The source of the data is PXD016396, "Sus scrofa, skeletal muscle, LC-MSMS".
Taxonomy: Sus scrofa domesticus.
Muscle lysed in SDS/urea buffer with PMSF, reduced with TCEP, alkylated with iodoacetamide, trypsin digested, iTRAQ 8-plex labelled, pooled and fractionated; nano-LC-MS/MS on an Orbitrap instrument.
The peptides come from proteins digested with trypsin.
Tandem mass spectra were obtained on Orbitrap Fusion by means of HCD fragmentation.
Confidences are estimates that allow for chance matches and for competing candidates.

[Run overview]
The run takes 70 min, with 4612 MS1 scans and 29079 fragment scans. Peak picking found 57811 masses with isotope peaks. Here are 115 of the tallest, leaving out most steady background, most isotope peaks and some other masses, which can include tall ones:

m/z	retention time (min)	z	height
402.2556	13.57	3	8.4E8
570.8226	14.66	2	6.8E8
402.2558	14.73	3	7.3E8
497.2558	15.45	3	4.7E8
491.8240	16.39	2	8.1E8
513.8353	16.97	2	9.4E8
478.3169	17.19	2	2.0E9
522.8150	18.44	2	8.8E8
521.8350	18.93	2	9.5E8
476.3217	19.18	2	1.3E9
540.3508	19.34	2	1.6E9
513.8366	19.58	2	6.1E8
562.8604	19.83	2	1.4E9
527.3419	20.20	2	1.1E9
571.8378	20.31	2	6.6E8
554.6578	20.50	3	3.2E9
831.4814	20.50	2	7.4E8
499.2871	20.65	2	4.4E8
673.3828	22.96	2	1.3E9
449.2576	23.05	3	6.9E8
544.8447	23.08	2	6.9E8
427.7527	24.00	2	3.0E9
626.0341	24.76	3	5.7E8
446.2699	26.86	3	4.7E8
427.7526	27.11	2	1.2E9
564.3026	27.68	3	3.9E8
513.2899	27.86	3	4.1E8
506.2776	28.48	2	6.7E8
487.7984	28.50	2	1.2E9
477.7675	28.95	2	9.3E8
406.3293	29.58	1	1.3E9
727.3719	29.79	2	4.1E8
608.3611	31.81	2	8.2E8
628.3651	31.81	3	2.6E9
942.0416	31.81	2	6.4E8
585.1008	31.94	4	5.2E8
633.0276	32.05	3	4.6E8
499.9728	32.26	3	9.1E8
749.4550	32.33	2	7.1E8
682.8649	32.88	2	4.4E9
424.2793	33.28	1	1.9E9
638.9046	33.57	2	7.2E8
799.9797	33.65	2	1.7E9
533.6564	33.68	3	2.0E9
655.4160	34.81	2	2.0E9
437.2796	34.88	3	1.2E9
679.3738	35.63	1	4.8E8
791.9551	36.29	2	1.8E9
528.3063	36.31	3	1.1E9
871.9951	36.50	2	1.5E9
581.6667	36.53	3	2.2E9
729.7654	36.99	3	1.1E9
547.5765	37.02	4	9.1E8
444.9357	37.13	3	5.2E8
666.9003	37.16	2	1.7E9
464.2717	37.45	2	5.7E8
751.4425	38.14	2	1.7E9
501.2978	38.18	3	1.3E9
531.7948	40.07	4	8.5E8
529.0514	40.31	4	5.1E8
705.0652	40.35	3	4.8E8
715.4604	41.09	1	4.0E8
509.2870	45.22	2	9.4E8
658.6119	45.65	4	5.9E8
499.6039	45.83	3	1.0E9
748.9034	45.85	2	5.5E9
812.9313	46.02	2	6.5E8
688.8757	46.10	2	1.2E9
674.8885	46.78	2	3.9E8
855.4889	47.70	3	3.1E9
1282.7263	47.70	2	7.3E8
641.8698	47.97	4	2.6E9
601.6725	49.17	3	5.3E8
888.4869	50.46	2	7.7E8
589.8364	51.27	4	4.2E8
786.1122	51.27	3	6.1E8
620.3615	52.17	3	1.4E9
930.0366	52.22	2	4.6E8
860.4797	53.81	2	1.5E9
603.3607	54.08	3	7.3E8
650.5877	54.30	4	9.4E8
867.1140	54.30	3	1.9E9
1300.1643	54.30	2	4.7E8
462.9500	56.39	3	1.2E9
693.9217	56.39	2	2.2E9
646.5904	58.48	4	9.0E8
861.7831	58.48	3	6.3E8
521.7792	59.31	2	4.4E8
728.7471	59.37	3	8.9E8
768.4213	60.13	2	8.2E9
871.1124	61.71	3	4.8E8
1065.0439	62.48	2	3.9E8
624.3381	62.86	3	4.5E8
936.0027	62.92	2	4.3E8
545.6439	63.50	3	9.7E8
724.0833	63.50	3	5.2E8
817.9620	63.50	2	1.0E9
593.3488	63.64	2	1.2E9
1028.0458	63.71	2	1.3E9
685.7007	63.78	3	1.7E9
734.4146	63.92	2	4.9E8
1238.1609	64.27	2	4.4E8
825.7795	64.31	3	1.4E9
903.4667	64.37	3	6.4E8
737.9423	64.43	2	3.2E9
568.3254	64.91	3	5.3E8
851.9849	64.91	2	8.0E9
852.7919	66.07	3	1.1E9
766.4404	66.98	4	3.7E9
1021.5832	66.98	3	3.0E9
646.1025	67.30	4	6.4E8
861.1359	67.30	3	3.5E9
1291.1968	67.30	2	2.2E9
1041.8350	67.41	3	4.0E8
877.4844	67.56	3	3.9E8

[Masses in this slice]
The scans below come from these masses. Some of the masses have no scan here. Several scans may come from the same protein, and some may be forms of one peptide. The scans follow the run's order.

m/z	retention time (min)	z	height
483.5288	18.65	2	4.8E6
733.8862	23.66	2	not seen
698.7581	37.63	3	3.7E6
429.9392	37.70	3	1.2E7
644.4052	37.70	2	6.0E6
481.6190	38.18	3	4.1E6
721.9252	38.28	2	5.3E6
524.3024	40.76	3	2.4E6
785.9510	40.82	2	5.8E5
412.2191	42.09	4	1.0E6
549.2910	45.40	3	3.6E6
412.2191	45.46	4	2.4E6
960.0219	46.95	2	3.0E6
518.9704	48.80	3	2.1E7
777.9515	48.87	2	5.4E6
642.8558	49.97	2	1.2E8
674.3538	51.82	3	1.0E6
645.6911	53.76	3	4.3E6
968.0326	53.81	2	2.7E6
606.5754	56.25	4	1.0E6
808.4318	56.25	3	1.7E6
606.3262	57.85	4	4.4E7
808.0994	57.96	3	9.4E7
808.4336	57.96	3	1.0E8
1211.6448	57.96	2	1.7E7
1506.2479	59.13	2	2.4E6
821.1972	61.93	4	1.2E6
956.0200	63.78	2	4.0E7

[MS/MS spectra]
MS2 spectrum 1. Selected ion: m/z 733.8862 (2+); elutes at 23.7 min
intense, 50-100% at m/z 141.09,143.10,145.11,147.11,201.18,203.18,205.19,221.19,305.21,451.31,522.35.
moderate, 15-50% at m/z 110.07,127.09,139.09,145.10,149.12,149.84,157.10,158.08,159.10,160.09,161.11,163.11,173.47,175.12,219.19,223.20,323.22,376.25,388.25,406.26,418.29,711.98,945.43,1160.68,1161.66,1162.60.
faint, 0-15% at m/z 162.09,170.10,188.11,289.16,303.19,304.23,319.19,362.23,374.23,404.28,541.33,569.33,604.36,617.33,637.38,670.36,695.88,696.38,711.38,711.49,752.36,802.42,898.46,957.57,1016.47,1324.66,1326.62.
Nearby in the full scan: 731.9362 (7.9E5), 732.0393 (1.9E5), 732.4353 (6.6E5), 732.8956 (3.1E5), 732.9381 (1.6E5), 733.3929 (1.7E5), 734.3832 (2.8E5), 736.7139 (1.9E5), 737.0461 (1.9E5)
Labelled peaks: 451.31 (y1 +K[iTRAQ8plex]), 522.35 (y2 +A), 637.38 (y3 +D), 898.46 (y5 +TC[Carbamidomethyl]), 406.26 (b1 +[iTRAQ8plex]-T), 569.33 (b2 +Y), 670.36 (b3 +T), 945.43 (b5 +C[Carbamidomethyl]D), 1016.47 (b6 +A), 541.33 (a2), 305.21 (cleaved tag)
Ranked matches:
- [iTRAQ8plex]-TYTC[Carbamidomethyl]DAK[iTRAQ8plex], probability 90%

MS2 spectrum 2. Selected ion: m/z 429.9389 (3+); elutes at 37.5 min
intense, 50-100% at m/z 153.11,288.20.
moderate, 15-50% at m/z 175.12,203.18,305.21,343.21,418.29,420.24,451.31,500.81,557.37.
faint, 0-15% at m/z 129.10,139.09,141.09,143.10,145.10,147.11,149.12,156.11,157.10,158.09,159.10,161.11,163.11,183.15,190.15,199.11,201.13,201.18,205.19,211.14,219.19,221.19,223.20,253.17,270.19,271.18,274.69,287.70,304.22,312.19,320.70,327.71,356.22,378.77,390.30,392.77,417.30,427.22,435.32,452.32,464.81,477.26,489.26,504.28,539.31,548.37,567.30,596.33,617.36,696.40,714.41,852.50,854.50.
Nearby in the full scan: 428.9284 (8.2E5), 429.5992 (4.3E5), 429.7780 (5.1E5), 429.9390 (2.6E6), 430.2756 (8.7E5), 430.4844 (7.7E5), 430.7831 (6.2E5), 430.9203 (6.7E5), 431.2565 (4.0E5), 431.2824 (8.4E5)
Labelled peaks: 175.12 (y1 +R), 288.20 (y2 +L), 504.28 (y4 +TD), 617.36 (y5 +L), 714.41 (y6 +P), 418.29 (b1 +[iTRAQ8plex]-L), 287.70 (b2++ +R), 392.77 (b4++ +PL), 500.81 (b6++ +TD), 158.09 (y1-NH3), 270.19 (y2-H2O), 271.18 (y2-NH3), 696.40 (y6-H2O), 852.50 (y7-H2O), 557.37 (b2-NH3), 327.71 (b3-NH3++), 390.30 (a1), 312.19 (int(PLT)), 427.22 (int(PLTD))
Ranked matches:
- [iTRAQ8plex]-LRPLTDLR, probability 99%

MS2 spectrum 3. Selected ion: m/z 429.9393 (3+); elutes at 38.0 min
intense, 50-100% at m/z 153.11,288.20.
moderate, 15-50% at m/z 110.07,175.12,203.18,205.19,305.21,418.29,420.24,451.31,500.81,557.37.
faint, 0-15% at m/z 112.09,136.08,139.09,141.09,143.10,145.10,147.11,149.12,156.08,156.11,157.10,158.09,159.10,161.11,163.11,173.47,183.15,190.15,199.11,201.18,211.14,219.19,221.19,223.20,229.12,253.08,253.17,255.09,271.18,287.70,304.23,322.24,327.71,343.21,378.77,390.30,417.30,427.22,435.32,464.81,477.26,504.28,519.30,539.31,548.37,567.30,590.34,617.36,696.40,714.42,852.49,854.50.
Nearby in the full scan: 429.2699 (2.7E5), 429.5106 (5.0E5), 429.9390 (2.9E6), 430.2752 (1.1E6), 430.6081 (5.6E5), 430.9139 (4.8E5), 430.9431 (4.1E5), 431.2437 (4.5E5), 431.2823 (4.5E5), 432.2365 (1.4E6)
Same precursor as scan 2 and at about the same time. The peaks in common include that scan's b1, b2++, b6++, y1, y2, y4, y5 and y6.
Labelled peaks: 175.12 (y1 +R), 288.20 (y2 +L), 504.28 (y4 +TD), 617.36 (y5 +L), 714.42 (y6 +P), 418.29 (b1 +[iTRAQ8plex]-L), 287.70 (b2++ +R), 500.81 (b6++), 158.09 (y1-NH3), 271.18 (y2-NH3), 696.40 (y6-H2O), 852.49 (y7-H2O), 557.37 (b2-NH3), 327.71 (b3-NH3++), 390.30 (a1), 427.22 (int(PLTD)), 112.09 (imm. R-NH3)
Ranked matches:
- [iTRAQ8plex]-LRPLTDLR, probability 99%

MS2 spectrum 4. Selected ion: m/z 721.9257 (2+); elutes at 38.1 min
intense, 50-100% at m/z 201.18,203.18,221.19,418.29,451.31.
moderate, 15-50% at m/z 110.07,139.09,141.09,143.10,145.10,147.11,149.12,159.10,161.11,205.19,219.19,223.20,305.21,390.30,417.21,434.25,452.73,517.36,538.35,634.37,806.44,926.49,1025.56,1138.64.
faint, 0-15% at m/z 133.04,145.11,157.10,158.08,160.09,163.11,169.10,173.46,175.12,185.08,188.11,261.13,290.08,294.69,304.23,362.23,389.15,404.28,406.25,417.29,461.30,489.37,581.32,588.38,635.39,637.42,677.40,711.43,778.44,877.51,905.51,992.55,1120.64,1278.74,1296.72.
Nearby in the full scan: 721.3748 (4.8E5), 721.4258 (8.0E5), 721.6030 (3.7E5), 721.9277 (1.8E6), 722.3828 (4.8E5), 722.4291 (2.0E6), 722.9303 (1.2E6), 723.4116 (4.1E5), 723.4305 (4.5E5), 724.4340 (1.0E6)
Labelled peaks: 451.31 (y1 +K[iTRAQ8plex]), 538.35 (y2 +S), 637.42 (y3 +V), 926.49 (y5 +C[Carbamidomethyl]E), 1025.56 (y6 +V), 418.29 (b1 +[iTRAQ8plex]-L), 517.36 (b2 +V), 677.40 (b3 +C[Carbamidomethyl]), 806.44 (b4 +E), 905.51 (b5 +V), 992.55 (b6 +S), 390.30 (a1), 489.37 (a2), 778.44 (a4), 877.51 (a5), 389.15 (int(VC[Carbamidomethyl]E)), 133.04 (imm. C(cam))
Ranked matches:
- [iTRAQ8plex]-LVC[Carbamidomethyl]EVSK[iTRAQ8plex], probability 98%

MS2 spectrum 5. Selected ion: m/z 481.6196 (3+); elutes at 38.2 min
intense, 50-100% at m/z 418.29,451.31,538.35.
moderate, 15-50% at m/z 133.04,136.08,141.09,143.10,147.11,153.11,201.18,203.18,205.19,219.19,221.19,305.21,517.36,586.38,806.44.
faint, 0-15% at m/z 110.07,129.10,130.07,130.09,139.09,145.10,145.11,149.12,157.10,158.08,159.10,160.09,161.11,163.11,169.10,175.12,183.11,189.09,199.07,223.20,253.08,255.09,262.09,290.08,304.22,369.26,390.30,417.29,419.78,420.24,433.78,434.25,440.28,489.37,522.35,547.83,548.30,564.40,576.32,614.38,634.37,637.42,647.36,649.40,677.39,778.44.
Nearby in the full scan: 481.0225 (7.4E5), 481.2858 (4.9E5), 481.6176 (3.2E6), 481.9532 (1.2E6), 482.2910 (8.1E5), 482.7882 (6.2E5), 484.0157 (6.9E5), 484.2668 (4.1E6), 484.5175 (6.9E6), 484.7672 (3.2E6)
Same neutral mass as scan 4, at another charge and at about the same time. Recurring here: that scan's b1, b2, b3, b4, y1, y2 and y3.
Labelled peaks: 451.31 (y1 +K[iTRAQ8plex]), 538.35 (y2 +S), 637.42 (y3 +V), 418.29 (b1 +[iTRAQ8plex]-L), 517.36 (b2 +V), 677.39 (b3 +C[Carbamidomethyl]), 806.44 (b4 +E), 390.30 (a1), 489.37 (a2), 649.40 (a3), 778.44 (a4), 133.04 (imm. C(cam))
Ranked matches:
- [iTRAQ8plex]-LVC[Carbamidomethyl]EVSK[iTRAQ8plex], probability 99%

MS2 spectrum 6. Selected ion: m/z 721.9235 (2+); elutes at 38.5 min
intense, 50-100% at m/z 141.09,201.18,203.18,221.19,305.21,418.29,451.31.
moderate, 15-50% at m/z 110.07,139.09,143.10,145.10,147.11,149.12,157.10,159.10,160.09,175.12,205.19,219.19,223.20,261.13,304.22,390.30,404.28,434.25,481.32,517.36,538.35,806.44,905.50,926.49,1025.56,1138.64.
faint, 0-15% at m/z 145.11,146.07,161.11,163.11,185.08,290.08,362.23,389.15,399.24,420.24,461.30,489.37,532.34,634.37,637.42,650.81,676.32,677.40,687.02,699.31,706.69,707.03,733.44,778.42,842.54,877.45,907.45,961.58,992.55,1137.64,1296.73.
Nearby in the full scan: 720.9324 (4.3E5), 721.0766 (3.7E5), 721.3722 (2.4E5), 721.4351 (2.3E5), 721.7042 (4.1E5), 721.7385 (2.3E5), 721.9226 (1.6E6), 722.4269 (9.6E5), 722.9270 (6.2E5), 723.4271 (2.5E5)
The same precursor as scan 4 and at about the same time. Recurring here: scan 4's b4, b5, b6, y1, y2, y3, y5 and y6.
Labelled peaks: 451.31 (y1 +K[iTRAQ8plex]), 538.35 (y2 +S), 637.42 (y3 +V), 926.49 (y5 +C[Carbamidomethyl]E), 1025.56 (y6 +V), 418.29 (b1 +[iTRAQ8plex]-L), 517.36 (b2 +V), 677.40 (b3 +C[Carbamidomethyl]), 806.44 (b4 +E), 905.50 (b5 +V), 992.55 (b6 +S), 390.30 (a1), 489.37 (a2), 389.15 (int(VC[Carbamidomethyl]E))
Ranked matches:
- [iTRAQ8plex]-LVC[Carbamidomethyl]EVSK[iTRAQ8plex], probability 98%

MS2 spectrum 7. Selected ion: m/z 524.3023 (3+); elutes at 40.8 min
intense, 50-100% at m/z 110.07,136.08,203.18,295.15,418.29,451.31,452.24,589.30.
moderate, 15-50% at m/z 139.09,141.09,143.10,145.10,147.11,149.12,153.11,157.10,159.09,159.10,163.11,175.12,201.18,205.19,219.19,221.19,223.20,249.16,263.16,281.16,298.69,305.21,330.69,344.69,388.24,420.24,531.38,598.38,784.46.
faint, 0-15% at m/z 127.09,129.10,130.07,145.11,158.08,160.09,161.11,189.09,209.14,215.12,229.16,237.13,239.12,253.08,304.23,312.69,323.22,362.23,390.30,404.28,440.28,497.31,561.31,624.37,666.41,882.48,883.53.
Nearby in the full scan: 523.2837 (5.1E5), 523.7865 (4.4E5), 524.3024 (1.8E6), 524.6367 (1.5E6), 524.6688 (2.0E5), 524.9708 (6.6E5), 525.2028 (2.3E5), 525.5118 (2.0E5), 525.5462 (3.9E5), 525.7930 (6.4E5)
Labelled peaks: 451.31 (y1 +K[iTRAQ8plex]), 598.38 (y2 +F), 784.46 (y3 +W), 883.53 (y4 +V), 452.24 (b1 +[iTRAQ8plex]-M[Oxidation]), 589.30 (b2 +H), 295.15 (b2++), 344.69 (b3++ +V), 624.37 (b3-CH4SO), 561.31 (a2), 110.07 (imm. H), 159.09 (imm. W), 305.21 (cleaved tag)
Ranked matches:
- [iTRAQ8plex]-M[Oxidation]HVVWFK[iTRAQ8plex], probability 99%

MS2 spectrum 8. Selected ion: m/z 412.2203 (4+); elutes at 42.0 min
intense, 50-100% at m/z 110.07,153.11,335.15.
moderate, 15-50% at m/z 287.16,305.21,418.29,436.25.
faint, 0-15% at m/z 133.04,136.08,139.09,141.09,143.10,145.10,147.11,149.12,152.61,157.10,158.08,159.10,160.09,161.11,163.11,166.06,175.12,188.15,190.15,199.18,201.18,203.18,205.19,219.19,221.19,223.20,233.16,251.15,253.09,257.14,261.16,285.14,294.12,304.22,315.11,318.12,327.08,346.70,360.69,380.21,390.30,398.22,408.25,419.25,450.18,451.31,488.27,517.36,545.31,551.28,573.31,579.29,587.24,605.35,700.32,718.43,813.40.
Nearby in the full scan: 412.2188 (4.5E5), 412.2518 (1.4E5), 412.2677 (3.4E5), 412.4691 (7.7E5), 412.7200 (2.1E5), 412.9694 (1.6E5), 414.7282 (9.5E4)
Labelled peaks: 175.12 (y1 +R), 335.15 (y2 +C[Carbamidomethyl]), 450.18 (y3 +N[Deamidated]), 587.24 (y4 +H), 294.12 (y4++), 700.32 (y5 +L), 813.40 (y6 +I), 436.25 (b1 +[iTRAQ8plex]-M), 573.31 (b2 +H), 287.16 (b2++), 360.69 (b3++ +F), 318.12 (y2-NH3), 408.25 (a1), 545.31 (a2), 233.16 (int(FL-CO)), 251.15 (int(LH)), 253.09 (int(HN[Deamidated])), 257.14 (int(HF-CO)), 261.16 (int(FL)), 285.14 (int(HF)), 398.22 (int(HFL)), 110.07 (imm. H), 133.04 (imm. C(cam))
Ranked matches:
- [iTRAQ8plex]-MHFLILHN[Deamidated]C[Carbamidomethyl]R, probability 99%

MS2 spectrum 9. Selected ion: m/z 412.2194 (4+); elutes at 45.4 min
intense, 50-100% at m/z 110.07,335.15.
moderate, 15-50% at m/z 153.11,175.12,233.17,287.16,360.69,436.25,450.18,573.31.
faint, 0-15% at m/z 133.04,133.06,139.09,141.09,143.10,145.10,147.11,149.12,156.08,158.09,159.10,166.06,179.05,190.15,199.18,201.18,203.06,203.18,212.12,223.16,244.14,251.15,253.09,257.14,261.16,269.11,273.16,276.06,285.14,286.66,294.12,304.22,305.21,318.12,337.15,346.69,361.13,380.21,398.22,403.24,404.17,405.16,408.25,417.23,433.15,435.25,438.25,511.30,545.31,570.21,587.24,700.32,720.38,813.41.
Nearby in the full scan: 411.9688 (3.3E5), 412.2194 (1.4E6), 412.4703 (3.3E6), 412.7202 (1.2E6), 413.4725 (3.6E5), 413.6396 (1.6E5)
Same precursor as scan 8, but 3 min later. Recurring here: scan 8's b3++, y1, y2, y3, y4, y4++, y5 and y6.
Labelled peaks: 175.12 (y1 +R), 335.15 (y2 +C[Carbamidomethyl]), 450.18 (y3 +N[Deamidated]), 587.24 (y4 +H), 294.12 (y4++), 700.32 (y5 +L), 813.41 (y6 +I), 436.25 (b1 +[iTRAQ8plex]-M), 573.31 (b2 +H), 287.16 (b2++), 720.38 (b3 +F), 360.69 (b3++), 417.23 (b4++ +L), 158.09 (y1-NH3), 318.12 (y2-NH3), 433.15 (y3-NH3), 570.21 (y4-NH3), 408.25 (a1), 545.31 (a2), 223.16 (int(LH-CO)), 233.17 (int(FL-CO)), 251.15 (int(LH)), 253.09 (int(HN[Deamidated])), 257.14 (int(HF-CO)), 261.16 (int(FL)), 276.06 (int(N[Deamidated]C[Carbamidomethyl])), 285.14 (int(HF)), 398.22 (int(HFL)), 511.30 (int(HFLI)), 110.07 (imm. H), 133.04 (imm. C(cam))
Ranked matches:
- [iTRAQ8plex]-MHFLILHN[Deamidated]C[Carbamidomethyl]R, probability 99%

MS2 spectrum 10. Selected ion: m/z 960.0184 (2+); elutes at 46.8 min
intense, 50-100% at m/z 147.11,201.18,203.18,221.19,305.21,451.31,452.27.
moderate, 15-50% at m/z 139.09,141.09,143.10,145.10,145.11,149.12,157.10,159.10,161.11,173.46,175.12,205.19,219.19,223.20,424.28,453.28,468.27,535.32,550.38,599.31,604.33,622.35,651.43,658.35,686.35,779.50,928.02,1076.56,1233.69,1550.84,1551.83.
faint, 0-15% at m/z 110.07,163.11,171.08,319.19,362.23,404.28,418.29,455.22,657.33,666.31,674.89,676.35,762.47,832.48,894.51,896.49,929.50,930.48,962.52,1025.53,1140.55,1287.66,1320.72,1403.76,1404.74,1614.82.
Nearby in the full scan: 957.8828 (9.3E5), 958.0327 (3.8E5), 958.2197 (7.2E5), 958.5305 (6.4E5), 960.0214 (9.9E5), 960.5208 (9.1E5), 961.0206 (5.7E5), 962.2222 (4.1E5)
Labelled peaks: 451.31 (y1 +K[iTRAQ8plex]), 550.38 (y2 +V), 651.43 (y3 +T), 779.50 (y4 +Q), 894.51 (y5 +D), 1233.69 (y8 +PLE), 1320.72 (y9 +S), 599.31 (b2 +[iTRAQ8plex]-FM[Oxidation]), 686.35 (b3 +S), 896.49 (b5 +PL), 1025.53 (b6 +E), 1140.55 (b7 +D), 762.47 (y4-NH3), 1403.76 (y10-CH4SO), 535.32 (b2-CH4SO), 622.35 (b3-CH4SO), 832.48 (b5-CH4SO), 1076.56 (b7-CH4SO), 424.28 (a1), 658.35 (a3), 928.02 (parent-CH4SO++)
Ranked matches:
- [iTRAQ8plex]-FM[Oxidation]SPLEDQTVK[iTRAQ8plex], probability 99%

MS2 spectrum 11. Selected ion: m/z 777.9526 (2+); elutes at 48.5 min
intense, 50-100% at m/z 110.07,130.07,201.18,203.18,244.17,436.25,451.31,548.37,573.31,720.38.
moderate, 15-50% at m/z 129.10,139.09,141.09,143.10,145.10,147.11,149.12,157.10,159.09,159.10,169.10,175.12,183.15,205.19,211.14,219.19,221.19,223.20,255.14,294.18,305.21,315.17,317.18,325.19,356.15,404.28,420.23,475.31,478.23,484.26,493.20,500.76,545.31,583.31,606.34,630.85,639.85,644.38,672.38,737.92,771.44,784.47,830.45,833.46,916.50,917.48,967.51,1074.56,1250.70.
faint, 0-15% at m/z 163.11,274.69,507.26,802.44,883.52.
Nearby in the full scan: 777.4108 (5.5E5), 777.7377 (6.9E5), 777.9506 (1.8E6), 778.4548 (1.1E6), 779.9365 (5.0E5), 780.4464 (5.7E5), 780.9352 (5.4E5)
Relative to scan 7, the neutral mass is about 15.99 Da lighter. Recurring here: scan 7's y1, y3 and y4. Shifted by that mass: that scan's b1 to 436.25, b2 to 573.31.
Labelled peaks: 451.31 (y1 +K[iTRAQ8plex]), 784.47 (y3 +WF), 883.52 (y4 +V), 436.25 (b1 +[iTRAQ8plex]-M), 573.31 (b2 +H), 672.38 (b3 +V), 771.44 (b4 +V), 545.31 (a2), 644.38 (a3), 110.07 (imm. H), 159.09 (imm. W)
Ranked matches:
- [iTRAQ8plex]-MHVVWFK[iTRAQ8plex], probability 95%

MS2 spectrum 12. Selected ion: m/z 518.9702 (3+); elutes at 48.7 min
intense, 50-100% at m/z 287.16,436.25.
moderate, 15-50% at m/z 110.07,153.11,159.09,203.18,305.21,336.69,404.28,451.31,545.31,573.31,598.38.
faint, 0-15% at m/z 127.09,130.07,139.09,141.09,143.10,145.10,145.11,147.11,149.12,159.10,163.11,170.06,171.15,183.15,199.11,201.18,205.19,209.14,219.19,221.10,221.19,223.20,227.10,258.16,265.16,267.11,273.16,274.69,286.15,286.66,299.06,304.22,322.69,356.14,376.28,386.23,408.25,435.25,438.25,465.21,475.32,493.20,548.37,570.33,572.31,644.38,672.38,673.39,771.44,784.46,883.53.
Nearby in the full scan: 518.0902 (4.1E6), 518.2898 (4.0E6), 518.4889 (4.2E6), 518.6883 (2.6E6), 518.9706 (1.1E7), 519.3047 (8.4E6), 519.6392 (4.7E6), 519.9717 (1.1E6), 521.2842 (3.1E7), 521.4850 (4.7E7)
The same neutral mass as scan 11, in a different charge state and at about the same time. Recurring here: that scan's b1, b2, b3, b4, y1, y3 and y4.
Labelled peaks: 451.31 (y1 +K[iTRAQ8plex]), 598.38 (y2 +F), 784.46 (y3 +W), 883.53 (y4 +V), 436.25 (b1 +[iTRAQ8plex]-M), 573.31 (b2 +H), 287.16 (b2++), 672.38 (b3 +V), 336.69 (b3++), 771.44 (b4 +V), 386.23 (b4++), 408.25 (a1), 545.31 (a2), 644.38 (a3), 258.16 (int(VW-CO)), 286.15 (int(VW)), 110.07 (imm. H), 159.09 (imm. W)
Ranked matches:
- [iTRAQ8plex]-MHVVWFK[iTRAQ8plex], probability 99%

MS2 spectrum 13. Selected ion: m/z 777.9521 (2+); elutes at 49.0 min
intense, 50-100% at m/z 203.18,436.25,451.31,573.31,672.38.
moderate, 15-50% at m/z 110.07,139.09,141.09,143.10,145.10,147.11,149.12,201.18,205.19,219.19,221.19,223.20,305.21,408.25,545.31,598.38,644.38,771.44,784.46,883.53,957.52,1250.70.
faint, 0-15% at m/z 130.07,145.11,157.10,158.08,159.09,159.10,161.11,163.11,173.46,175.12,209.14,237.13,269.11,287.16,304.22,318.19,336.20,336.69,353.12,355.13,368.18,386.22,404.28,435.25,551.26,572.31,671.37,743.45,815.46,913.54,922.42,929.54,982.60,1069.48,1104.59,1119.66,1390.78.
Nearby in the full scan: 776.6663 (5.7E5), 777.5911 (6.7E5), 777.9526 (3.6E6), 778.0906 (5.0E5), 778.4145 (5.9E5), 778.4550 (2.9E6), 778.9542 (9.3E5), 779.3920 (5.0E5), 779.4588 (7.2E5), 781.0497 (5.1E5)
Same neutral mass as scan 12, in a different charge state and at about the same time. Shared peaks include that scan's b2, b3, b4, b4++, y1, y2, y3 and y4.
Labelled peaks: 451.31 (y1 +K[iTRAQ8plex]), 598.38 (y2 +F), 784.46 (y3 +W), 883.53 (y4 +V), 982.60 (y5 +V), 1119.66 (y6 +H), 436.25 (b1 +[iTRAQ8plex]-M), 573.31 (b2 +H), 672.38 (b3 +V), 771.44 (b4 +V), 386.22 (b4++), 957.52 (b5 +W), 1104.59 (b6 +F), 408.25 (a1), 545.31 (a2), 644.38 (a3), 743.45 (a4), 209.14 (int(HV-CO)), 237.13 (int(HV)), 110.07 (imm. H), 159.09 (imm. W)
Ranked matches:
- [iTRAQ8plex]-MHVVWFK[iTRAQ8plex], probability 99%

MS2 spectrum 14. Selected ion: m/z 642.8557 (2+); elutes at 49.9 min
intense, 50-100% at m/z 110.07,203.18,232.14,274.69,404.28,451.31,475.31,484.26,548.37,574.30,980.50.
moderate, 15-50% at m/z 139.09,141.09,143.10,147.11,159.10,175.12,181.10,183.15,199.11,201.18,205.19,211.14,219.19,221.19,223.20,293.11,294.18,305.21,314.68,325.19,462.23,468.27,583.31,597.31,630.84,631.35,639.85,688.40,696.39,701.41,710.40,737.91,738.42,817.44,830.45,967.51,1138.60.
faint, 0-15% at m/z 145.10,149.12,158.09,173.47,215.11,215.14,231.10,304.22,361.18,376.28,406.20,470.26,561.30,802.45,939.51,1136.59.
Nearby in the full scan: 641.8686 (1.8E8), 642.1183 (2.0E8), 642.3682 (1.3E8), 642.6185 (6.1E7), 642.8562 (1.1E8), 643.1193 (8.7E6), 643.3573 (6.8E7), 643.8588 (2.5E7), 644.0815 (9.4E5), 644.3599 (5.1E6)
Labelled peaks: 175.12 (y1 +R), 232.14 (y2 +G), 361.18 (y3 +E), 462.23 (y4 +T), 688.40 (y6 +IL), 817.44 (y7 +E), 468.27 (b1 +[iTRAQ8plex]-Y), 597.31 (b2 +E), 710.40 (b3 +I), 158.09 (y1-NH3), 215.11 (y2-NH3)
Ranked matches:
- [iTRAQ8plex]-YEILTEGR, probability 99%

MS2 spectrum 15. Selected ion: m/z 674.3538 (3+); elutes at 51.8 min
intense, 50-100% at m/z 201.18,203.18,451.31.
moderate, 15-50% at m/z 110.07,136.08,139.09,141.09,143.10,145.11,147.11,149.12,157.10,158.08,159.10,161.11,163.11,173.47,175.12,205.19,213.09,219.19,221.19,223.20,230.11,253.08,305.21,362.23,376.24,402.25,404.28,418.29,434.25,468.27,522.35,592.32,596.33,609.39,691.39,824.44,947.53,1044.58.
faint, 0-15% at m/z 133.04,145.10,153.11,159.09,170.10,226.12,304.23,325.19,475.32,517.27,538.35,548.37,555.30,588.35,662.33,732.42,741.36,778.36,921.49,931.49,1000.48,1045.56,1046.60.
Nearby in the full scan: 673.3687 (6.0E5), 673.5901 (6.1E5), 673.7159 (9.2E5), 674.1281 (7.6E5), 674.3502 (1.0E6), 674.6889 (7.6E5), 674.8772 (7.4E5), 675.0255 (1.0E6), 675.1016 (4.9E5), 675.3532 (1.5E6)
Labelled peaks: 175.12 (y1 +R), 402.25 (y3 +NI), 517.27 (y4 +D), 741.36 (y6 +SH), 434.25 (b1 +[iTRAQ8plex]-E), 592.32 (b3 +SA), 691.39 (b4 +V), 921.49 (b6-H2O), 110.07 (imm. H)
Ranked matches:
- [iTRAQ8plex]-ESAVFTVELSHDNIR, probability 90%

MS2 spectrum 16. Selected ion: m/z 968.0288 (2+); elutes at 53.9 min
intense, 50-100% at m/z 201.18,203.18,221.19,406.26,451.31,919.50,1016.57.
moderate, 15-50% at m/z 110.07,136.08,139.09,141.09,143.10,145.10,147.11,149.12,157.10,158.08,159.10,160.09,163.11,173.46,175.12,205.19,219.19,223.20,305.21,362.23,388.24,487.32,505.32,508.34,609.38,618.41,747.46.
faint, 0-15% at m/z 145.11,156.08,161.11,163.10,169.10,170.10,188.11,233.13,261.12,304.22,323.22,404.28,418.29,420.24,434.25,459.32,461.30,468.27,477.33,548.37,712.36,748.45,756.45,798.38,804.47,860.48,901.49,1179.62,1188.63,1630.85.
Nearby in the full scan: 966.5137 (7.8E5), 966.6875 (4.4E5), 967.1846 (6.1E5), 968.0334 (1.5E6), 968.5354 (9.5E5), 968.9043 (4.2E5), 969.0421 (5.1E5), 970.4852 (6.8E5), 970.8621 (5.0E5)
Labelled peaks: 451.31 (y1 +K[iTRAQ8plex]), 508.34 (y2 +G), 609.38 (y3 +T), 756.45 (y4 +F), 1188.63 (y8), 406.26 (b1 +[iTRAQ8plex]-T), 505.32 (b2 +V), 618.41 (b3 +L), 747.46 (b4 +E), 804.47 (b5 +G), 919.50 (b6 +D), 1016.57 (b7 +P), 1179.62 (b8 +Y), 487.32 (b2-H2O), 901.49 (b6-H2O), 477.33 (a2), 136.08 (imm. Y)
Ranked matches:
- [iTRAQ8plex]-TVLEGDPYFTGK[iTRAQ8plex], probability 99%

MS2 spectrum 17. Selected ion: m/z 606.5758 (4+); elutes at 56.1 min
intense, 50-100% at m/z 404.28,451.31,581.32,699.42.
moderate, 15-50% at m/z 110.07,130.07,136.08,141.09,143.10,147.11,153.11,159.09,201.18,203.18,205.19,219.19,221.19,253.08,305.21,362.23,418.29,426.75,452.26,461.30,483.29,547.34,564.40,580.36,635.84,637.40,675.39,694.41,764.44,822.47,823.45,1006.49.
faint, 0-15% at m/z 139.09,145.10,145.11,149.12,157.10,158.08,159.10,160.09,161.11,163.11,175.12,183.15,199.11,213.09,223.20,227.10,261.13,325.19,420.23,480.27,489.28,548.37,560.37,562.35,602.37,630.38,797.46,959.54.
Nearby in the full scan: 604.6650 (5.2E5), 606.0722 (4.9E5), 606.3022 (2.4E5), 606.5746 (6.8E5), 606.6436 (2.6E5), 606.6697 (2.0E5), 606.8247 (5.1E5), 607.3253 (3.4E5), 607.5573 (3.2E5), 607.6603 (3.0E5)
Labelled peaks: 451.31 (y1 +K[iTRAQ8plex]), 637.40 (y2 +W), 822.47 (y4 +GQ), 959.54 (y5 +H), 480.27 (y5++), 635.84 (y8++ +PDV), 581.32 (b2 +[iTRAQ8plex]-FE), 694.41 (b3 +I), 823.45 (b4 +E), 110.07 (imm. H), 159.09 (imm. W)
Ranked matches:
- [iTRAQ8plex]-FEIELSEPDVHGQWK[iTRAQ8plex] via the M+1 peak, probability 99%

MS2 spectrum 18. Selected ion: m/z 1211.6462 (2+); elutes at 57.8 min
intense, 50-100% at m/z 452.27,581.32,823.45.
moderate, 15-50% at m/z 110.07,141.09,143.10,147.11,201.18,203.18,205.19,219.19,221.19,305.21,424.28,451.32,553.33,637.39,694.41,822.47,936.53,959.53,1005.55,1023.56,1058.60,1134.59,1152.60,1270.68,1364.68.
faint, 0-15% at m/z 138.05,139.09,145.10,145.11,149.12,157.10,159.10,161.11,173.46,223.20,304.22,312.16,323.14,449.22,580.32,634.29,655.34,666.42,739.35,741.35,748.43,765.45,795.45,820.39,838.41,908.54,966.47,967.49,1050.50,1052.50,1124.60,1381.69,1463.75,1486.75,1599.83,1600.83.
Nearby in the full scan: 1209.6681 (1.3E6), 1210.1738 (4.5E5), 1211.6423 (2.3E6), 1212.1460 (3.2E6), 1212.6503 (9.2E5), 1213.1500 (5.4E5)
Labelled peaks: 451.32 (y1 +K[iTRAQ8plex]), 637.39 (y2 +W), 765.45 (y3 +Q), 822.47 (y4 +G), 959.53 (y5 +H), 1058.60 (y6 +V), 1270.68 (y8 +PD), 1486.75 (y10 +SE), 1599.83 (y11 +L), 452.27 (b1 +[iTRAQ8plex]-F), 581.32 (b2 +E), 694.41 (b3 +I), 823.45 (b4 +E), 936.53 (b5 +L), 1023.56 (b6 +S), 1152.60 (b7 +E), 1364.68 (b9 +PD), 1463.75 (b10 +V), 1600.83 (b11 +H), 748.43 (y3-NH3), 1381.69 (y9-H2O), 1005.55 (b6-H2O), 1134.59 (b7-H2O), 424.28 (a1), 553.33 (a2), 666.42 (a3), 795.45 (a4), 908.54 (a5), 1124.60 (a7), 323.14 (int(HGQ)), 634.29 (int(PDVHGQ)), 110.07 (imm. H)
Ranked matches:
- [iTRAQ8plex]-FEIELSEPDVHGQWK[iTRAQ8plex], probability 99%

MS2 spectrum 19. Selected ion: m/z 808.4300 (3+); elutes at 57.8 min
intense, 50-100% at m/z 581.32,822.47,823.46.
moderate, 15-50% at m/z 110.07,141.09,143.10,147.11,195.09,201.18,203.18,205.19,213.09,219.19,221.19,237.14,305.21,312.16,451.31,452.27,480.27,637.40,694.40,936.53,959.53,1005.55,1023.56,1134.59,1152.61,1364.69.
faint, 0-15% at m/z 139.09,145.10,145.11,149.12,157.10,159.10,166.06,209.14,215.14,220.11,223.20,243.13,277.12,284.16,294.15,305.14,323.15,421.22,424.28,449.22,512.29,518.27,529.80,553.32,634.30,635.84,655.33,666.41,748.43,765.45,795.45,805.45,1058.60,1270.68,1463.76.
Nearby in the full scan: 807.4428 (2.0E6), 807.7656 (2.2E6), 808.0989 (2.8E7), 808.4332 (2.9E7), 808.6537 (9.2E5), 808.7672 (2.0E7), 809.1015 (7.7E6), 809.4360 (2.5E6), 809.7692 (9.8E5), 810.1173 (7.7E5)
Labelled peaks: 451.31 (y1 +K[iTRAQ8plex]), 637.40 (y2 +W), 765.45 (y3 +Q), 822.47 (y4 +G), 959.53 (y5 +H), 480.27 (y5++), 1058.60 (y6 +V), 529.80 (y6++), 1270.68 (y8 +PD), 635.84 (y8++), 581.32 (b2 +[iTRAQ8plex]-FE), 694.40 (b3 +I), 823.46 (b4 +E), 936.53 (b5 +L), 1023.56 (b6 +S), 1152.61 (b7 +E), 1364.69 (b9 +PD), 1463.76 (b10 +V), 748.43 (y3-NH3), 1005.55 (b6-H2O), 1134.59 (b7-H2O), 424.28 (a1), 553.32 (a2), 666.41 (a3), 795.45 (a4), 195.09 (int(HG)), 209.14 (int(VH-CO)), 213.09 (int(PD)), 215.14 (int(EI-CO)), 237.14 (int(VH)), 243.13 (int(EI)), 312.16 (int(PDV)), 323.15 (int(HGQ)), 449.22 (int(PDVH)), 634.30 (int(PDVHGQ)), 110.07 (imm. H)
Ranked matches:
- [iTRAQ8plex]-FEIELSEPDVHGQWK[iTRAQ8plex] via the M+1 peak, probability 99%

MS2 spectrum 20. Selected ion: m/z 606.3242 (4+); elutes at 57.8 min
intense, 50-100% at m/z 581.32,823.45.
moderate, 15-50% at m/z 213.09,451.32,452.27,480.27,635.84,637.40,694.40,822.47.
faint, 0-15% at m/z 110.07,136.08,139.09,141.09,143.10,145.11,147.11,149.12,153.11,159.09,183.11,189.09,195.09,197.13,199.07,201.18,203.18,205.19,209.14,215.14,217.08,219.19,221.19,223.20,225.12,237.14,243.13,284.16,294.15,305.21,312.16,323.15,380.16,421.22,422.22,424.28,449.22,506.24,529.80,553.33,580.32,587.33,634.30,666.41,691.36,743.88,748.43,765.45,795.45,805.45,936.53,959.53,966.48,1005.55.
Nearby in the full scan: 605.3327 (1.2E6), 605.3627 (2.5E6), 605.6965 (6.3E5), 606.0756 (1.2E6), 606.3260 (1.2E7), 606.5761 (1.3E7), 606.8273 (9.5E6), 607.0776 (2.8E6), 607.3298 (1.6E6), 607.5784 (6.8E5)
Same neutral mass as scan 18, at another charge and at about the same time. The peaks in common include scan 18's b3, b4, b5, y1, y2, y3, y4 and y5.
Labelled peaks: 451.32 (y1 +K[iTRAQ8plex]), 637.40 (y2 +W), 765.45 (y3 +Q), 822.47 (y4 +G), 959.53 (y5 +H), 480.27 (y5++), 529.80 (y6++ +V), 587.33 (y7++ +D), 635.84 (y8++ +P), 743.88 (y10++ +SE), 452.27 (b1 +[iTRAQ8plex]-F), 581.32 (b2 +E), 694.40 (b3 +I), 823.45 (b4 +E), 936.53 (b5 +L), 748.43 (y3-NH3), 691.36 (y9-H2O++), 805.45 (b4-H2O), 1005.55 (b6-H2O), 424.28 (a1), 553.33 (a2), 666.41 (a3), 795.45 (a4), 189.09 (int(SE-CO)), 195.09 (int(HG)), 199.07 (int(SE-H2O)), 209.14 (int(VH-CO)), 213.09 (int(PD)), 215.14 (int(EI-CO)), 217.08 (int(SE)), 225.12 (int(EI-H2O)), 237.14 (int(VH)), 243.13 (int(EI)), 312.16 (int(PDV)), 323.15 (int(HGQ)), 449.22 (int(PDVH)), 506.24 (int(PDVHG)), 634.30 (int(PDVHGQ)), 110.07 (imm. H), 159.09 (imm. W)
Ranked matches:
- [iTRAQ8plex]-FEIELSEPDVHGQWK[iTRAQ8plex], probability 99%

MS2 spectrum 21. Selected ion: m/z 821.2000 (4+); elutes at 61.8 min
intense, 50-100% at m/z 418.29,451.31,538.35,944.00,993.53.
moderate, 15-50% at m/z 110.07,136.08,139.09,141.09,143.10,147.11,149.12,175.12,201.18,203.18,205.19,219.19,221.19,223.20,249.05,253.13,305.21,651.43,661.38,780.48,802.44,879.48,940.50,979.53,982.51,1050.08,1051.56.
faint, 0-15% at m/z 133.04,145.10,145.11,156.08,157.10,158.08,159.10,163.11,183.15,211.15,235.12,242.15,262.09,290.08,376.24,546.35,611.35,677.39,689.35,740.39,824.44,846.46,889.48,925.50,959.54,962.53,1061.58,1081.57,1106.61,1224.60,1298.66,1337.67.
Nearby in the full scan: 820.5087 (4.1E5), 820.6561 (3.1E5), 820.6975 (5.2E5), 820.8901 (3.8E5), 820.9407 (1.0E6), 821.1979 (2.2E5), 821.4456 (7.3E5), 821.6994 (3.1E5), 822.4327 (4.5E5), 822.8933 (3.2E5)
Labelled peaks: 451.31 (y1 +K[iTRAQ8plex]), 538.35 (y2 +S), 651.43 (y3 +I), 780.48 (y4 +E), 940.50 (y5 +C[Carbamidomethyl]), 418.29 (b1 +[iTRAQ8plex]-L), 546.35 (b2 +Q), 661.38 (b3 +D), 824.44 (b4 +Y), 925.50 (b5 +T), 982.51 (b6 +G), 1081.57 (b7 +V), 879.48 (b10++ +EK[iTRAQ8plex]D), 944.00 (b11++ +E), 993.53 (b12++ +V), 1050.08 (b13++ +I), 1106.61 (b14++ +L), 157.10 (int(GV)), 242.15 (int(LQ)), 262.09 (int(C[Carbamidomethyl]E-CO)), 290.08 (int(C[Carbamidomethyl]E)), 133.04 (imm. C(cam)), 136.08 (imm. Y)
Ranked matches:
- [iTRAQ8plex]-LQDYTGVEK[iTRAQ8plex]DEVILQC[Carbamidomethyl]EISK[iTRAQ8plex] via the M+2 peak, probability 95%
- [iTRAQ8plex]-LQDYTGVEK[iTRAQ8plex]DEVILQ[Deamidated]C[Carbamidomethyl]EISK[iTRAQ8plex] via the M+1 peak, probability 5%

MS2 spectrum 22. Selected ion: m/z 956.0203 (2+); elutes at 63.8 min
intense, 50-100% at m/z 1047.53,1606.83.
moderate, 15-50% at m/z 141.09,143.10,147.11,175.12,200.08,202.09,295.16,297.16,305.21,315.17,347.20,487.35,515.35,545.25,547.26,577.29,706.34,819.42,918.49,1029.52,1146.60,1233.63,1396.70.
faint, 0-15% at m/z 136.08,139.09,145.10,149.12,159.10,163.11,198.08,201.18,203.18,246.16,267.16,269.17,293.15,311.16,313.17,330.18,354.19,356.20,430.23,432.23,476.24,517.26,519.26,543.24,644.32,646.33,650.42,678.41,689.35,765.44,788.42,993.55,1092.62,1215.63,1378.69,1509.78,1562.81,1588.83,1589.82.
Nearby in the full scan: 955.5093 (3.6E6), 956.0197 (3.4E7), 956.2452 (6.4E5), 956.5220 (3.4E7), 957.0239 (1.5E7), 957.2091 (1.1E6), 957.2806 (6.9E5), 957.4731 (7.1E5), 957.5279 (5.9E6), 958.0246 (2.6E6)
Labelled peaks: 175.12 (y1 +R), 246.16 (y2 +A), 347.20 (y3 +T), 476.24 (y4 +E), 577.29 (y5 +T), 706.34 (y6 +E), 819.42 (y7 +I), 918.49 (y8 +V), 1047.53 (y9 +E), 1146.60 (y10 +V), 1233.63 (y11 +S), 1396.70 (y12 +Y), 1509.78 (y13 +L), 515.35 (b2 +[iTRAQ8plex]-PL), 678.41 (b3 +Y), 765.44 (b4 +S), 993.55 (b6 +VE), 1092.62 (b7 +V), 330.18 (y3-NH3), 1029.52 (y9-H2O), 1215.63 (y11-H2O), 1378.69 (y12-H2O), 487.35 (a2), 650.42 (a3), 136.08 (imm. Y)
Ranked matches:
- [iTRAQ8plex]-PLYSVEVIETETAR, probability 99%

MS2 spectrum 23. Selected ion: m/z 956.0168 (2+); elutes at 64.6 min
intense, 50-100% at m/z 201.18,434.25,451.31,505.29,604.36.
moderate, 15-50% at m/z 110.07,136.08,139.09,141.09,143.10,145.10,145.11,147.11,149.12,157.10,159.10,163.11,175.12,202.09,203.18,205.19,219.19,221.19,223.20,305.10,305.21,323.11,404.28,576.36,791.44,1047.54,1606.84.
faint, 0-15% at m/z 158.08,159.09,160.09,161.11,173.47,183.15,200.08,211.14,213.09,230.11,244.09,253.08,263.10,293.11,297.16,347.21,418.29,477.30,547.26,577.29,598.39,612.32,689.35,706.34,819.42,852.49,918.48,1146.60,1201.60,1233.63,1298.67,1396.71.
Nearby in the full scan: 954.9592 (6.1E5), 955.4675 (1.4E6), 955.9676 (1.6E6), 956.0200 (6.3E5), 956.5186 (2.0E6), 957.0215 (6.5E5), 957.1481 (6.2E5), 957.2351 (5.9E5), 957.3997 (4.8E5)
The same precursor as scan 22. Recurring here: that scan's y5, y6, y7, y8, y9, y10, y11 and y12.
Labelled peaks: 175.12 (y1 +R), 347.21 (y3 +TA), 577.29 (y5 +TE), 706.34 (y6 +E), 819.42 (y7 +I), 918.48 (y8 +V), 1047.54 (y9 +E), 1146.60 (y10 +V), 1233.63 (y11 +S), 1396.71 (y12 +Y), 136.08 (imm. Y)
Ranked matches:
- [iTRAQ8plex]-PLYSVEVIETETAR, probability 90%

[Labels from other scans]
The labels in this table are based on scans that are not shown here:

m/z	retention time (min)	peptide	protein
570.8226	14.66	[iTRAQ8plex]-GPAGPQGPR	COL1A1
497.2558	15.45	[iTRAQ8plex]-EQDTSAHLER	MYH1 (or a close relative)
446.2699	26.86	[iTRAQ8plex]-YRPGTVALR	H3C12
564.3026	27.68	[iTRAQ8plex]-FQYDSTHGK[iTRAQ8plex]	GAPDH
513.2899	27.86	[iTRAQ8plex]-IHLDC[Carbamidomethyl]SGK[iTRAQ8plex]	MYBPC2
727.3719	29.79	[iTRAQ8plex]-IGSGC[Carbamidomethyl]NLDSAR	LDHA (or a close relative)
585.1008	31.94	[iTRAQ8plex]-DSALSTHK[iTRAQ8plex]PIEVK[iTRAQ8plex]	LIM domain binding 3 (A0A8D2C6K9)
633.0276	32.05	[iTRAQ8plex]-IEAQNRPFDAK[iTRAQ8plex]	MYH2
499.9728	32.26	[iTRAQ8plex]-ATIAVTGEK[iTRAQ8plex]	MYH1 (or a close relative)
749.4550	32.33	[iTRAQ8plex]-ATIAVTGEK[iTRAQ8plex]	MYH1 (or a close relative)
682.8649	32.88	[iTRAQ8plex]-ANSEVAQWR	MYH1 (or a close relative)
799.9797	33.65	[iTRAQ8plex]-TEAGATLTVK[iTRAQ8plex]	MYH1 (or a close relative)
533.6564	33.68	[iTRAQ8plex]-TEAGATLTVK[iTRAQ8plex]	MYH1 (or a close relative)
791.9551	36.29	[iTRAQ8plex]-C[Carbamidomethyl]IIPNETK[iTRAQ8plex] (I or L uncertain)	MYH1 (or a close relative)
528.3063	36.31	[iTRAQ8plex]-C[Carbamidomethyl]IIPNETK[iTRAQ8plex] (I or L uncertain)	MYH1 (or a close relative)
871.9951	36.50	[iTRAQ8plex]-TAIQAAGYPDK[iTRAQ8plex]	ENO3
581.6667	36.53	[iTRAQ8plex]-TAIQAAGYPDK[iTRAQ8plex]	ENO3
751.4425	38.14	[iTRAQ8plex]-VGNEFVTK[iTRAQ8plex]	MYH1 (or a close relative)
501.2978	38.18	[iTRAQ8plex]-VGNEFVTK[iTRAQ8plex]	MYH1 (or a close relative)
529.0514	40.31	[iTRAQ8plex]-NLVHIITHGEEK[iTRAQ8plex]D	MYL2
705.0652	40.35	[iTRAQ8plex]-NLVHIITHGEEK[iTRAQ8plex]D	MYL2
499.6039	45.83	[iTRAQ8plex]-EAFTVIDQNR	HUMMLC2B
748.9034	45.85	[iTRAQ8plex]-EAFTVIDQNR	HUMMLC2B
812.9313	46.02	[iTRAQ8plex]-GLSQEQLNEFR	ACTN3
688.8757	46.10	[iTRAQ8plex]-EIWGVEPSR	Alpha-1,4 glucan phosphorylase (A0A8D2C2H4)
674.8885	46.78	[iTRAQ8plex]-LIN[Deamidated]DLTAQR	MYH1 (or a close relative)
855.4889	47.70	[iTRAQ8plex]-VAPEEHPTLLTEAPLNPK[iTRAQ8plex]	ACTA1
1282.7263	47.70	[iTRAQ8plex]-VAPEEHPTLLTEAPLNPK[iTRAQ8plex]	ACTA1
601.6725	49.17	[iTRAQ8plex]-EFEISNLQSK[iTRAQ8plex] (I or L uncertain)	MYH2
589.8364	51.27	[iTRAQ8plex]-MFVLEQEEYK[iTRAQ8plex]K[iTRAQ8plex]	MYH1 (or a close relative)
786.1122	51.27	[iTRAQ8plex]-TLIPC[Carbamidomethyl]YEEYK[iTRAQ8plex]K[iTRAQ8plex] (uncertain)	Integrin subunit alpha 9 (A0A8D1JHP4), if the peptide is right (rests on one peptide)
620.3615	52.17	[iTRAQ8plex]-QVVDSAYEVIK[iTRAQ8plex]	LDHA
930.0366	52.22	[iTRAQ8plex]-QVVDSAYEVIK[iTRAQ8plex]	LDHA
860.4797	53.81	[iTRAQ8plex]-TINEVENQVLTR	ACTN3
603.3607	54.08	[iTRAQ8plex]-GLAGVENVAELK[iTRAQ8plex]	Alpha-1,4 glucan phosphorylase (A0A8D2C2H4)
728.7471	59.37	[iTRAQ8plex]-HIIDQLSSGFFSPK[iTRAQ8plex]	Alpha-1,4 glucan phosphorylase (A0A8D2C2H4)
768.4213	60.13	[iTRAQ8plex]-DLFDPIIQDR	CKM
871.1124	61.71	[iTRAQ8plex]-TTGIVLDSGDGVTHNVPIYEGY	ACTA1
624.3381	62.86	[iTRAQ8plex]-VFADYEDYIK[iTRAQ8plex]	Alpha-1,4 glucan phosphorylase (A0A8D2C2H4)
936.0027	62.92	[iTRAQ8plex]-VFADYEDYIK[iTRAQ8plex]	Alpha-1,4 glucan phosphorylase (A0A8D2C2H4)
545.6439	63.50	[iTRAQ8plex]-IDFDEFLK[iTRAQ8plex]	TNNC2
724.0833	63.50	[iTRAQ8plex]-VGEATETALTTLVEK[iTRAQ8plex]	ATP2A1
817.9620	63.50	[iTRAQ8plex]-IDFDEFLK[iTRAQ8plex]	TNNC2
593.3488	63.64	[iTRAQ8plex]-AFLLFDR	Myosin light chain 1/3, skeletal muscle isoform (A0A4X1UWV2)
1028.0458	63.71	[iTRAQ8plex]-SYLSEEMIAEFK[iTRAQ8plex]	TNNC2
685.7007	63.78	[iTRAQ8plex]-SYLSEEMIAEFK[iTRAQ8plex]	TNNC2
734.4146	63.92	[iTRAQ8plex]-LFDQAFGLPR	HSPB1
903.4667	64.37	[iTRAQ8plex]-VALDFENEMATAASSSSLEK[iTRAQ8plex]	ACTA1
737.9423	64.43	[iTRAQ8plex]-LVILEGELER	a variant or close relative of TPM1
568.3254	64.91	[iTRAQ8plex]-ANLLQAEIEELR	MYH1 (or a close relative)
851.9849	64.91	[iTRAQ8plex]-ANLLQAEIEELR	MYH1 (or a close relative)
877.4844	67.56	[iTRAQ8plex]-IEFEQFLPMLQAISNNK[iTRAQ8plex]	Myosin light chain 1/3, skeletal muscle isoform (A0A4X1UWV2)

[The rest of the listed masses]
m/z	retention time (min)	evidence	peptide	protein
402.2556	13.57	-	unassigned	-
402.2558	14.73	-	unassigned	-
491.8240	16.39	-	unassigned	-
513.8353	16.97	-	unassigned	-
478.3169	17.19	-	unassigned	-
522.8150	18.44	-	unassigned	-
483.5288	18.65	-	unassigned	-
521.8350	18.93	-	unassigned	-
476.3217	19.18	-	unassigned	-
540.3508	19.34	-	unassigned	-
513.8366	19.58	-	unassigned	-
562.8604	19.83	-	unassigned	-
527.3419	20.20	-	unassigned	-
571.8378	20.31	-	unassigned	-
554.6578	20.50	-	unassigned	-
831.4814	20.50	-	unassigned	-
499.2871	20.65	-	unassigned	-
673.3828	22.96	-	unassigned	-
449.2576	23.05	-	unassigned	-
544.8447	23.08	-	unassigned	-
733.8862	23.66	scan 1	[iTRAQ8plex]-TYTC[Carbamidomethyl]DAK[iTRAQ8plex]	Titin (A0A480SN35)
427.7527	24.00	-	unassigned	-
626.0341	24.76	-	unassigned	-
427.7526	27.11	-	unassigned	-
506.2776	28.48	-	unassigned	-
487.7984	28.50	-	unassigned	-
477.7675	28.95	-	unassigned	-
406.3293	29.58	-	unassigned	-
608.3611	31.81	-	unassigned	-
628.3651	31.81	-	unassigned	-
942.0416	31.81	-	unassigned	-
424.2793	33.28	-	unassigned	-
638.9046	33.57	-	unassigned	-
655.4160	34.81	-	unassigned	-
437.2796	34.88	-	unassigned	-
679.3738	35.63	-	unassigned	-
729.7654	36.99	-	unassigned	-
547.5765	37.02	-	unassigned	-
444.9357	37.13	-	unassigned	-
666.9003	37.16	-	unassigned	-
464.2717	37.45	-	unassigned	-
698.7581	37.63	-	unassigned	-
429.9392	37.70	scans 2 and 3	[iTRAQ8plex]-LRPLTDLR	Titin (A0A480SN35)
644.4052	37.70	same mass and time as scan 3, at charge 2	[iTRAQ8plex]-LRPLTDLR	Titin (A0A480SN35)
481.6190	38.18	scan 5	[iTRAQ8plex]-LVC[Carbamidomethyl]EVSK[iTRAQ8plex]	Titin (A0A480SN35)
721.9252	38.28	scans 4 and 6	[iTRAQ8plex]-LVC[Carbamidomethyl]EVSK[iTRAQ8plex]	Titin (A0A480SN35)
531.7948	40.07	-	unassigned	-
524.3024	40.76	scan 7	[iTRAQ8plex]-M[Oxidation]HVVWFK[iTRAQ8plex]	Titin (A0A480SN35)
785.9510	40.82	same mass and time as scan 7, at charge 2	[iTRAQ8plex]-M[Oxidation]HVVWFK[iTRAQ8plex]	Titin (A0A480SN35)
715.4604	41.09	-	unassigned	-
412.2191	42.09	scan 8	[iTRAQ8plex]-MHFLILHN[Deamidated]C[Carbamidomethyl]R	Titin (A0A480SN35)
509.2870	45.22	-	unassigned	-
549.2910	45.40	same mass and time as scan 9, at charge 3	[iTRAQ8plex]-MHFLILHN[Deamidated]C[Carbamidomethyl]R	Titin (A0A480SN35)
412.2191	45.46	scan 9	[iTRAQ8plex]-MHFLILHN[Deamidated]C[Carbamidomethyl]R	Titin (A0A480SN35)
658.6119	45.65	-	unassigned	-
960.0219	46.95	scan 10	[iTRAQ8plex]-FM[Oxidation]SPLEDQTVK[iTRAQ8plex]	Titin (A0A480SN35)
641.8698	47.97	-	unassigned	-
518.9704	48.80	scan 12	[iTRAQ8plex]-MHVVWFK[iTRAQ8plex]	Titin (A0A480SN35)
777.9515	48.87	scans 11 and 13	[iTRAQ8plex]-MHVVWFK[iTRAQ8plex]	Titin (A0A480SN35)
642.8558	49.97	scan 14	[iTRAQ8plex]-YEILTEGR	Titin (A0A480SN35)
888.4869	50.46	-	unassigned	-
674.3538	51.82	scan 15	[iTRAQ8plex]-ESAVFTVELSHDNIR	Titin (A0A480SN35)
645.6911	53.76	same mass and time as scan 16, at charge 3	[iTRAQ8plex]-TVLEGDPYFTGK[iTRAQ8plex]	Titin (A0A480SN35)
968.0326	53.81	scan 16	[iTRAQ8plex]-TVLEGDPYFTGK[iTRAQ8plex]	Titin (A0A480SN35)
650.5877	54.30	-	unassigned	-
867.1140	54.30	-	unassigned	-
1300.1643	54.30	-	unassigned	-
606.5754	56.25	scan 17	[iTRAQ8plex]-FEIELSEPDVHGQWK[iTRAQ8plex] via the M+1 peak	Titin (A0A480SN35)
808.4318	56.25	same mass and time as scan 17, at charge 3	[iTRAQ8plex]-FEIELSEPDVHGQWK[iTRAQ8plex] via the M+1 peak	Titin (A0A480SN35)
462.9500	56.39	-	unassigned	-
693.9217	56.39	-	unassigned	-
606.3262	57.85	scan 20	[iTRAQ8plex]-FEIELSEPDVHGQWK[iTRAQ8plex]	Titin (A0A480SN35)
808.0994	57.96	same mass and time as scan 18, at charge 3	[iTRAQ8plex]-FEIELSEPDVHGQWK[iTRAQ8plex]	Titin (A0A480SN35)
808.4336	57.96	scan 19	[iTRAQ8plex]-FEIELSEPDVHGQWK[iTRAQ8plex] via the M+1 peak	Titin (A0A480SN35)
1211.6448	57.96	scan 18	[iTRAQ8plex]-FEIELSEPDVHGQWK[iTRAQ8plex]	Titin (A0A480SN35)
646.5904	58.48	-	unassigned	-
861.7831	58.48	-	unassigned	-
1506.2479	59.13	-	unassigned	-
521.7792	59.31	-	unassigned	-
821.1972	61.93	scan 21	[iTRAQ8plex]-LQDYTGVEK[iTRAQ8plex]DEVILQC[Carbamidomethyl]EISK[iTRAQ8plex] via the M+2 peak	Titin (A0A480SN35)
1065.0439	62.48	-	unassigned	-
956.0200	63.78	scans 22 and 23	[iTRAQ8plex]-PLYSVEVIETETAR	Titin (A0A480SN35)
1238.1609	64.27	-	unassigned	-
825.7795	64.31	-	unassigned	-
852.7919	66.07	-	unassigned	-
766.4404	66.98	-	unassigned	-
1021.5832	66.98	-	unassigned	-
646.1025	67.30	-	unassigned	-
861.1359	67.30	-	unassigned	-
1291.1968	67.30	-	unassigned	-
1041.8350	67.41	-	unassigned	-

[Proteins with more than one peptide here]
- Scans 1, 2, 3, 4, 5, 6, 7, 8, 9, 10, 11, 12, 13, 14, 15, 16, 17, 18, 19, 20, 21, 22 and 23: 12 peptides of Titin (A0A480SN35). These scans cover residues 6351-6361, 6377-6383, 6545-6559, 6719-6733, 6787-6818, 6887-6900, 6935-6944, 7128-7134, 7152-7159, 7257-7263 and 7283-7290 of its 28113 residues.